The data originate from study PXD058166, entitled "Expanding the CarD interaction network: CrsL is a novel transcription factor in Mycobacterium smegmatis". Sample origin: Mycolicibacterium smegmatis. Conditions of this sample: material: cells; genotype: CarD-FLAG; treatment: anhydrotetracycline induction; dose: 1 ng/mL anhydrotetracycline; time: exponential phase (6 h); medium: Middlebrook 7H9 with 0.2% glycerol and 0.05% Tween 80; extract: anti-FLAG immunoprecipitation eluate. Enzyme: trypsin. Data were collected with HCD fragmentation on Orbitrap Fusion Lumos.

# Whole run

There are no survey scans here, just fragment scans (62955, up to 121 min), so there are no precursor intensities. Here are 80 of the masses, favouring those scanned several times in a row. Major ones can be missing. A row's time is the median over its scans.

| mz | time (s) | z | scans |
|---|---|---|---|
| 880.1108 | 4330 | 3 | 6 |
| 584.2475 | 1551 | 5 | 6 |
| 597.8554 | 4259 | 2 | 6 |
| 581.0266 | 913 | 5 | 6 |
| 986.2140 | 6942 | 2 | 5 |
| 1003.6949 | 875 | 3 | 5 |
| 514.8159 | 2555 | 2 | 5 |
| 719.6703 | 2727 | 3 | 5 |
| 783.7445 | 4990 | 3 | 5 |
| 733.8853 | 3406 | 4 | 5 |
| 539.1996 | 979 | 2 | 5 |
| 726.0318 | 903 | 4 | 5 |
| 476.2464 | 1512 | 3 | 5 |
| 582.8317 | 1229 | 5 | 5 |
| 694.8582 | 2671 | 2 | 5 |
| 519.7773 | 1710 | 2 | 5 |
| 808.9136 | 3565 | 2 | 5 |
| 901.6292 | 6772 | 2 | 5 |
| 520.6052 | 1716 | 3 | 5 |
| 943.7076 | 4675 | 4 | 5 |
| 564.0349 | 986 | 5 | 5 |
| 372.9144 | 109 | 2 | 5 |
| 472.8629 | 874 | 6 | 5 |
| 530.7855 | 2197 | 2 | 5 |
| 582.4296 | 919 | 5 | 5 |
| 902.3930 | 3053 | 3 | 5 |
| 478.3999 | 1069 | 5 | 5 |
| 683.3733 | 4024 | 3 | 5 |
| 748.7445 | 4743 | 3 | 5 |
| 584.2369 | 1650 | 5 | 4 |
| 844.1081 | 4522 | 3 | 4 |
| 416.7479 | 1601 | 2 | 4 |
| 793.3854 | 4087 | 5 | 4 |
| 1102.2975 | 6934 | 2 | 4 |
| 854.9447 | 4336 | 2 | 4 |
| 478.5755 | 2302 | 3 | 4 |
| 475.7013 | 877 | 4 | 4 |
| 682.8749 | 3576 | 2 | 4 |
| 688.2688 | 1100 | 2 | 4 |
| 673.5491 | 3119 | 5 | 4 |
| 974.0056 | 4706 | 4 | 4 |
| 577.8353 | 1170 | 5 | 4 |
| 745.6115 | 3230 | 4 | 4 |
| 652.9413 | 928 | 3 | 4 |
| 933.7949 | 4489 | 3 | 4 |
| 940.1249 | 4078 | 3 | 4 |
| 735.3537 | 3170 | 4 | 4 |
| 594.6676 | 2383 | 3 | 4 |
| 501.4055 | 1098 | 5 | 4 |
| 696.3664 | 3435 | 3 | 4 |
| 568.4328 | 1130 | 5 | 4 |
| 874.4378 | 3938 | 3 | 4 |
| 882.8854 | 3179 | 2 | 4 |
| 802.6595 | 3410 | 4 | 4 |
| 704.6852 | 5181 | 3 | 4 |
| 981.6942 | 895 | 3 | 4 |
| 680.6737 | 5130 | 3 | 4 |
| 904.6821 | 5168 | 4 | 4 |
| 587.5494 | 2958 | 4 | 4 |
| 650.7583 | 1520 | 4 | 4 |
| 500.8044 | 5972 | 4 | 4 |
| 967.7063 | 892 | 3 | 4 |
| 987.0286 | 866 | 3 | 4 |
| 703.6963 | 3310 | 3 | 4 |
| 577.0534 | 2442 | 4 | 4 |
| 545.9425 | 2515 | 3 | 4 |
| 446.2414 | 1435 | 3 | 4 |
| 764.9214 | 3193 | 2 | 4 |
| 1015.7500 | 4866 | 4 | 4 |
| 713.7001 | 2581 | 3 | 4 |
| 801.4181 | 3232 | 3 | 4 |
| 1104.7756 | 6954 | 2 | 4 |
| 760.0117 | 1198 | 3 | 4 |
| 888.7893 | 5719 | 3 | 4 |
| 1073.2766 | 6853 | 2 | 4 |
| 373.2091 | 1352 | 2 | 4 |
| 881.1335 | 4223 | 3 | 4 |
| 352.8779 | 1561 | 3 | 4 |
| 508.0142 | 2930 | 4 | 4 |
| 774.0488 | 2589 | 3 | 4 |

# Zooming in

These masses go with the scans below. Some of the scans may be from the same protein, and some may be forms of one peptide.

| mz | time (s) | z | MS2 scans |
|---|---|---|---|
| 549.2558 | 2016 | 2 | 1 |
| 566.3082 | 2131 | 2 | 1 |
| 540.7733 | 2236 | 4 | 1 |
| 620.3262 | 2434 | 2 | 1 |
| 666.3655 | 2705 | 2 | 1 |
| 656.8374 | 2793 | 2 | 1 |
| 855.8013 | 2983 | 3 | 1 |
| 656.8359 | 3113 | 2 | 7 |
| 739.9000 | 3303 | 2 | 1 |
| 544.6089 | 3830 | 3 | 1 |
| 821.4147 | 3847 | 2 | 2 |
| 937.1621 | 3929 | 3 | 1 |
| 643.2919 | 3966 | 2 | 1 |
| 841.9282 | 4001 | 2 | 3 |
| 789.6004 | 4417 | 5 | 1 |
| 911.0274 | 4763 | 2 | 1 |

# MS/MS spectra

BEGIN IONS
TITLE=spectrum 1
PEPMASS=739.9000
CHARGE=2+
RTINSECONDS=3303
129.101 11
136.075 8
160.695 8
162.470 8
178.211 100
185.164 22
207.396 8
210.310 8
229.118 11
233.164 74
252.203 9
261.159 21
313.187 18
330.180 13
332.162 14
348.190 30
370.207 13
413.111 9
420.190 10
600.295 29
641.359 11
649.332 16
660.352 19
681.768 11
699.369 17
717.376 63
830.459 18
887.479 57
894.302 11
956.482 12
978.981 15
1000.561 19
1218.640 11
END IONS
Candidates, best first:
* FLSMLGIGPSKTEV - 99%
Fragment matches: 229.12 y2-H2O; 233.16 a2; 261.16 b2; 313.19 internal-PSK; 330.18 b3-H2O; 332.16 internal-LSM; 348.19 b3; 370.21 internal-GPSK; 649.33 b6; 660.35 y6; 699.37 y7-H2O; 717.38 y7; 830.46 y8; 887.48 y9; 1000.56 y10; 1218.64 y12

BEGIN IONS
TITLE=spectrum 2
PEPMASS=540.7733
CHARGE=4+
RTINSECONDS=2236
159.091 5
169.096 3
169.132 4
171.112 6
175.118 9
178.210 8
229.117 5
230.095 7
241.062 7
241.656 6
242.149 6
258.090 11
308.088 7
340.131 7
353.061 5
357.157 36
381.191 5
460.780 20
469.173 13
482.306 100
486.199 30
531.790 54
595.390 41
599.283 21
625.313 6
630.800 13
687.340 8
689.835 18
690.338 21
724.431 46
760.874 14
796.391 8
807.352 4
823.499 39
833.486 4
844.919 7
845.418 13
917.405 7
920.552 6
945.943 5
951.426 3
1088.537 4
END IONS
Candidates, best first:
* AVVSDPAFIGDGEKFDVHTR - 90%
Fragment matches: 171.11 b2; 175.12 y1; 630.80 y11^2; 687.34 y12^2; 760.87 y13^2; 796.39 y14^2; 844.92 y15^2; 845.42 y15^2+i; 945.94 y17^2; 1088.54 y9

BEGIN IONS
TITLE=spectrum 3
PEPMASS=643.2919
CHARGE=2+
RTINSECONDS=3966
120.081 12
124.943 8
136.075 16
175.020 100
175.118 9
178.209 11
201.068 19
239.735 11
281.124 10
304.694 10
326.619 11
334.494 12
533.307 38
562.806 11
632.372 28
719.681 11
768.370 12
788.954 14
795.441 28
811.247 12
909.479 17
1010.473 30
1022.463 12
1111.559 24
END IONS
Candidates, best first: unidentified

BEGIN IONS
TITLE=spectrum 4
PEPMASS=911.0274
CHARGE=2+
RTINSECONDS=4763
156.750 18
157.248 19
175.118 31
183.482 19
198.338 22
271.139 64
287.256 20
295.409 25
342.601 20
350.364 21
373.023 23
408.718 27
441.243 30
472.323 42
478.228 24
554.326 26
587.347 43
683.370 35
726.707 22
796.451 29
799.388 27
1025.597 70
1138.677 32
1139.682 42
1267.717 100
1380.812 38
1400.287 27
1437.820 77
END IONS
Candidates, best first:
* AAQLGIELLPLDDLLAR - 99%
Fragment matches: 175.12 y1; 271.14 b3; 441.24 b5; 472.32 y4; 554.33 b6; 587.35 y5; 683.37 b7; 796.45 b8; 1025.60 y9; 1138.68 y10; 1139.68 y10+i; 1267.72 y11; 1380.81 y12; 1437.82 y13

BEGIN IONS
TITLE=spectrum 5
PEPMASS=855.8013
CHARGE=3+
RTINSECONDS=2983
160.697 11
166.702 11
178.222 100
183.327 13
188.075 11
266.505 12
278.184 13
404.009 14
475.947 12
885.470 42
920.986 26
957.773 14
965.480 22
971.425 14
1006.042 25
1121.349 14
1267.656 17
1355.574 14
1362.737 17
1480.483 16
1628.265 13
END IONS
Candidates, best first:
* LLAAGEGIAPLSSEQAAVRLEDQVK - 60%
* none of these - 40%
Fragment matches: 885.47 y16^2; 920.99 y17^2; 1006.04 y19^2

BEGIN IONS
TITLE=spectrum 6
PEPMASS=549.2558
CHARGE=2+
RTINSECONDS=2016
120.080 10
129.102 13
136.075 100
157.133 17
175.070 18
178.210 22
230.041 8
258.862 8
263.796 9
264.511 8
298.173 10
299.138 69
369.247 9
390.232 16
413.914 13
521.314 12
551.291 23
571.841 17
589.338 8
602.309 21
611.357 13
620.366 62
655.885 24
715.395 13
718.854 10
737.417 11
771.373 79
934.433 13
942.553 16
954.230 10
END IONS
Candidates, best first:
* YYGYTGAFR - 70%
* none of these - 30%
Fragment matches: 120.08 F immonium; 136.08 Y immonium; 299.14 a2; 551.29 y5; 771.37 y7; 934.43 y8

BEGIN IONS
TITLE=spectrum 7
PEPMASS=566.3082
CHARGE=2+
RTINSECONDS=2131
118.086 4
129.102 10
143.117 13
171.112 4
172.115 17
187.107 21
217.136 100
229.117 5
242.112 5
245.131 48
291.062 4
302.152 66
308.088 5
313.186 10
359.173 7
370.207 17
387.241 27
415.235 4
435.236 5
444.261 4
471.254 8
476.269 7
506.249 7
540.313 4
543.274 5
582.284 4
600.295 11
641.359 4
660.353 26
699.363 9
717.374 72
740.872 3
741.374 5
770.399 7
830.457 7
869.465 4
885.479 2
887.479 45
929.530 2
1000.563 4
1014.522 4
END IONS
Relative to scan 1, this peptide measures about 347.18 Da lighter. The peaks in common include scan 1's y6, y7, y8, y9 and y10. Shifted by that mass: that scan's b6 to 302.15 (b3 here).
Candidates, best first:
* MLGIGPSKTEV - 99%
Fragment matches: 118.09 y1; 143.12 internal-LG-CO; 171.11 internal-LG; 217.14 a2; 229.12 y2-H2O; 242.11 internal-GPS; 245.13 b2; 302.15 b3; 313.19 internal-PSK; 370.21 internal-GPSK; 387.24 a4; 415.24 b4; 435.24 y9-H2O^2; 476.27 y4; 543.27 internal-PSKTE; 660.35 y6; 699.36 y7-H2O; 717.37 y7; 830.46 y8; 869.47 y9-H2O; 885.48 b9; 887.48 y9; 1000.56 y10; 1014.52 b10

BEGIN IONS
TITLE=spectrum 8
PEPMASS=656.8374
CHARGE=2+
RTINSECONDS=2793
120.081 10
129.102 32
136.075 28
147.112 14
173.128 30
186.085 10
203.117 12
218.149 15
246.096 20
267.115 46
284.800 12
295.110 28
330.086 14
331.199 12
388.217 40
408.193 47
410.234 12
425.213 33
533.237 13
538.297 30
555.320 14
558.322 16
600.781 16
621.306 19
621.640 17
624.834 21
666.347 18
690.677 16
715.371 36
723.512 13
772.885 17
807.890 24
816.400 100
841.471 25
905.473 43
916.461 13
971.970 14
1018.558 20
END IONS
Candidates, best first:
* M[+15.9949]FLSM[+15.9949]LGIGPSK - 99%
Fragment matches: 120.08 F immonium; 129.10 y1-H2O; 147.11 y1; 267.12 a2; 295.11 b2; 331.20 y3; 388.22 y4; 408.19 b3; 558.32 y6; 624.83 parent-CH4SO^2; 841.47 y9-CH4SO; 905.47 y9; 1018.56 y10

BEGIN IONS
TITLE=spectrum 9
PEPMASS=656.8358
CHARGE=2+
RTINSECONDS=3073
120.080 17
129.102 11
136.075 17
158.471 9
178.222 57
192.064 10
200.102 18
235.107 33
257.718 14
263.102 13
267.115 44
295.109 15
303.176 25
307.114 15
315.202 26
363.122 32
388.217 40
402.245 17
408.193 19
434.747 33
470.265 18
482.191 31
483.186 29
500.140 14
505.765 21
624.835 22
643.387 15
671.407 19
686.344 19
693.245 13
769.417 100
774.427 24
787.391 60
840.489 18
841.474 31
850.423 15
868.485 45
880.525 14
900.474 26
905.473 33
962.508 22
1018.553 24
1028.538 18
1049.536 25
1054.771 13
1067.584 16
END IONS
Same precursor as scan 8, but 5 min later. Shared peaks include that scan's b2, b3, y4, y9 and y10.
Candidates, best first:
* M[+15.9949]FLSM[+15.9949]LGIGPSK - 90%
Fragment matches: 120.08 F immonium; 129.10 y1-H2O; 267.12 a2; 295.11 b2; 388.22 y4; 408.19 b3; 624.84 parent-CH4SO^2; 671.41 y7; 841.47 y9-CH4SO; 905.47 y9; 1018.55 y10

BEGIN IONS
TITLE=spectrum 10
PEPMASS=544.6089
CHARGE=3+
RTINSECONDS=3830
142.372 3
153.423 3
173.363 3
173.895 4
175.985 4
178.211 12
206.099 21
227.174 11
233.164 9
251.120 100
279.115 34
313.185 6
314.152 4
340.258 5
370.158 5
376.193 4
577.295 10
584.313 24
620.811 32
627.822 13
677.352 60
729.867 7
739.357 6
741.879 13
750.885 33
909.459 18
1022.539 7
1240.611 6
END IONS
Candidates, best first:
* MFLSMLGIGPSKTEV + a sodium ion in place of a proton (+21.982 Da) (site open) - 90%
Fragment matches: 251.12 a2; 279.12 b2; 313.19 internal-PSK; 370.16 y3; 577.30 y11^2; 620.81 y12^2; 677.35 y13^2; 739.36 y7; 741.88 y14-H2O^2; 750.89 y14^2; 909.46 y9; 1022.54 y10; 1240.61 y12

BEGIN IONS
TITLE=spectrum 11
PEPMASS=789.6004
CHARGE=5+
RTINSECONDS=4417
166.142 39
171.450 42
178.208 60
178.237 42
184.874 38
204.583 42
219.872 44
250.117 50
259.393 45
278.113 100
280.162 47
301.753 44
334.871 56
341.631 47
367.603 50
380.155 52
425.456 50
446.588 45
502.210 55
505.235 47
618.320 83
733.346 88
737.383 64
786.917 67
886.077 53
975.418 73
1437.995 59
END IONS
Candidates, best first:
* NYSPYYNTIDDLKDQIVDLTVGNNKTLLDIDNTR - 60%
* none of these - 40%
Fragment matches: 250.12 a2; 278.11 b2; 505.24 y4; 618.32 y5; 733.35 y6; 737.38 y13^2; 786.92 y14^2

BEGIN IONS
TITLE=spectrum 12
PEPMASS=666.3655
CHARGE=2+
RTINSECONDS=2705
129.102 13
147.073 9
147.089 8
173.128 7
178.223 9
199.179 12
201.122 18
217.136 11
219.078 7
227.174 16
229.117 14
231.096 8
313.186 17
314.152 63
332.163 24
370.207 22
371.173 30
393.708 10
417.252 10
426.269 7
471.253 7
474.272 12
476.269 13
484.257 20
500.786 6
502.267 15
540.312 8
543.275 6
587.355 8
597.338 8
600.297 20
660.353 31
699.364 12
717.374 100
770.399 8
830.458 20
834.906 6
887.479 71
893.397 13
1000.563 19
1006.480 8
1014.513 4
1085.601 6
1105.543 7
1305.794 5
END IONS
Relative to scan 1, the neutral mass is about 147.07 Da lighter. The peaks in common include scan 1's y6, y7, y8, y9 and y10. Shifted by that mass: scan 1's b3 to 201.12 (b2 here), b6 to 502.27 (b5 here).
Candidates, best first:
* LSMLGIGPSKTEV - 99%
Fragment matches: 173.13 a2; 201.12 b2; 219.08 internal-SM; 229.12 y2-H2O; 231.10 internal-TE; 313.19 internal-PSK; 314.15 b3-H2O; 332.16 b3; 370.21 internal-GPSK; 474.27 a5; 476.27 y4; 484.26 b5-H2O; 500.79 y10^2; 502.27 b5; 543.28 internal-PSKTE; 597.34 b6-H2O; 660.35 y6; 699.36 y7-H2O; 717.37 y7; 830.46 y8; 887.48 y9; 1000.56 y10; 1085.60 b11

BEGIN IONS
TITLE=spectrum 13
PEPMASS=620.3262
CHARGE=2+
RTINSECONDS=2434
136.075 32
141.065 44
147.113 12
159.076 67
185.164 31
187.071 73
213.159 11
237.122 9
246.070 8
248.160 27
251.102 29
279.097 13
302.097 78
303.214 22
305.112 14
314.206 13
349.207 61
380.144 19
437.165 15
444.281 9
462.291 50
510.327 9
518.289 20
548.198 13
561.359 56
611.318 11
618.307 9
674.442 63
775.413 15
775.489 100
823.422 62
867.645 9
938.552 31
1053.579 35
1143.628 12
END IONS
Candidates, best first:
* GEDYTLVLTTK - 99%
Fragment matches: 136.08 Y immonium; 147.11 y1; 159.08 a2; 185.16 internal-LV-CO; 187.07 b2; 213.16 internal-LV; 248.16 y2; 251.10 internal-DY-CO; 279.10 internal-DY; 302.10 b3; 314.21 internal-TLV; 349.21 y3; 380.14 internal-DYT; 444.28 y4-H2O; 462.29 y4; 518.29 y9-H2O^2; 548.20 b5-H2O; 561.36 y5; 611.32 parent-H2O^2; 674.44 y6; 775.49 y7; 938.55 y8; 1053.58 y9

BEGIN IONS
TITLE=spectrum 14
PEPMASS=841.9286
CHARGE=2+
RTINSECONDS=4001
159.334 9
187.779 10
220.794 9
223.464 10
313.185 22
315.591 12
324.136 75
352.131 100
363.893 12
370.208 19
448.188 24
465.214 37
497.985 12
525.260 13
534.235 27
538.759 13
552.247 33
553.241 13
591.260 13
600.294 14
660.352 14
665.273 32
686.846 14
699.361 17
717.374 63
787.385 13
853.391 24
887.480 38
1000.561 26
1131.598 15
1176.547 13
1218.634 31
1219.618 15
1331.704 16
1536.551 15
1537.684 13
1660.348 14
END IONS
Compared with scan 1, the neutral mass is about 204.06 Da heavier. Recurring here: scan 1's y6, y7, y9, y10 and y12. Moved by the same mass: scan 1's b2 to 465.21 (b3 here), b3 to 552.25 (b4 here), b6 to 853.39 (b7 here).
Candidates, best first:
* [+57.0215]-M[+15.9949]FLSMLGIGPSKTEV - 75%
* none of these - 25%
Fragment matches: 313.19 internal-PSK; 324.14 a2; 352.13 b2; 370.21 internal-GPSK; 465.21 b3; 534.24 b4-H2O; 552.25 b4; 660.35 y6; 665.27 b5-H2O; 699.36 y7-H2O; 717.37 y7; 853.39 b7; 887.48 y9; 1000.56 y10; 1131.60 y11; 1218.63 y12; 1331.70 y13

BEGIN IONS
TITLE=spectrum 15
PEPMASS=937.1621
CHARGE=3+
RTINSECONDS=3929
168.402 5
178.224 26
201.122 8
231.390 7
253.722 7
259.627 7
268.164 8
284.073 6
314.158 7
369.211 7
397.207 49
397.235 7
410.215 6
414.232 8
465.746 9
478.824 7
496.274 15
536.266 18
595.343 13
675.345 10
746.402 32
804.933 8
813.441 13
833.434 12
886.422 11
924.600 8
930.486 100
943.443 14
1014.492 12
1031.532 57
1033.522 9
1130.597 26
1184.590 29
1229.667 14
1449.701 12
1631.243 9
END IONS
Candidates, best first:
* GIKDWDDLLQPGLEVVTPSPLSSGSAK - 90%
Fragment matches: 201.12 y2-NH3; 268.16 internal-PGL; 397.21 b4-NH3; 414.23 b4; 465.75 y10^2; 496.27 internal-PGLEV; 536.27 y6; 595.34 internal-PGLEVV; 746.40 y8; 813.44 y17^2; 833.43 y9; 930.49 y10; 943.44 b8; 1031.53 y11; 1130.60 y12; 1184.59 b10; 1229.67 y13

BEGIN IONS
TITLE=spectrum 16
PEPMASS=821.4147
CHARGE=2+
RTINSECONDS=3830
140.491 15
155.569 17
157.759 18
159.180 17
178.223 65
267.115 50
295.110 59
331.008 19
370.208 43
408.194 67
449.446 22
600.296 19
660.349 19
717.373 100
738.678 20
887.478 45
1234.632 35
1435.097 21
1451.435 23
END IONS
Relative to scan 8, the neutral mass is about 329.15 Da heavier. The peaks in common include that scan's b2 and b3. Shifted by that mass: that scan's y3 to 660.35 (y6 here), y4 to 717.37 (y7 here), y6 to 887.48 (y9 here), y9 to 1234.63 (y12 here).
Candidates, best first:
* M[+15.9949]FLSM[+15.9949]LGIGPSKTEV - 90%
Fragment matches: 267.12 a2; 295.11 b2; 370.21 internal-GPSK; 408.19 b3; 660.35 y6; 717.37 y7; 887.48 y9; 1234.63 y12

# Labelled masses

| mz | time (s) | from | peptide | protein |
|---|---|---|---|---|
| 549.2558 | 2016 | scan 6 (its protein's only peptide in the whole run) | YYGYTGAFR (uncertain) | TF of Bos taurus, a contaminant, if the peptide is right (rests on one peptide) |
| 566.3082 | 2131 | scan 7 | MLGIGPSKTEV | Uncharacterized protein (I7GFU6) |
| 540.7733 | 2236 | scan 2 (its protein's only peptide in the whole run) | AVVSDPAFIGDGEKFDVHTR | accA3 (rests on one peptide) |
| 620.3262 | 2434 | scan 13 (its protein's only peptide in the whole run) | GEDYTLVLTTK | Lsr2 protein (A0QRB8) (rests on one peptide) |
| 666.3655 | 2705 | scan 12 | LSMLGIGPSKTEV | Uncharacterized protein (I7GFU6) |
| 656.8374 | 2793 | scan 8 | M[+15.9949]FLSM[+15.9949]LGIGPSK | Uncharacterized protein (I7GFU6) |
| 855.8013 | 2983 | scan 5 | LLAAGEGIAPLSSEQAAVRLEDQVK (uncertain) | [NADP+] succinate-semialdehyde dehydrogenase (A0R678), if the peptide is right |
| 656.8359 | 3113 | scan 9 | M[+15.9949]FLSM[+15.9949]LGIGPSK | Uncharacterized protein (I7GFU6) |
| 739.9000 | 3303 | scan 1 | FLSMLGIGPSKTEV | Uncharacterized protein (I7GFU6) |
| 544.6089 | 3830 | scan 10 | MFLSMLGIGPSKTEV, carrying a sodium ion in place of a proton (+21.982 Da) at an undetermined site | Uncharacterized protein (I7GFU6) |
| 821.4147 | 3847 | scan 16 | M[+15.9949]FLSM[+15.9949]LGIGPSKTEV | Uncharacterized protein (I7GFU6) |
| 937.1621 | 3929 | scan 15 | GIKDWDDLLQPGLEVVTPSPLSSGSAK | Sulfate-binding protein (A0R0W7) |
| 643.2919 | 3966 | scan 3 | no label | - |
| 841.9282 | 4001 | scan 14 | [+57.0215]-M[+15.9949]FLSMLGIGPSKTEV (uncertain) | Uncharacterized protein (I7GFU6), if the peptide is right |
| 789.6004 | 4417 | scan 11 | NYSPYYNTIDDLKDQIVDLTVGNNKTLLDIDNTR (uncertain) | KRT9 of Homo sapiens (or a close relative), a contaminant, if the peptide is right |
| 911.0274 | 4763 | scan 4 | AAQLGIELLPLDDLLAR | serA |

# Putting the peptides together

- Scans 1, 7, 8, 9, 10, 12 and 16: 5 peptides of Uncharacterized protein (MSMEI_5730, I7GFU6). These scans cover residues 40-54 of its 54 residues. Scan 14 may belong here too.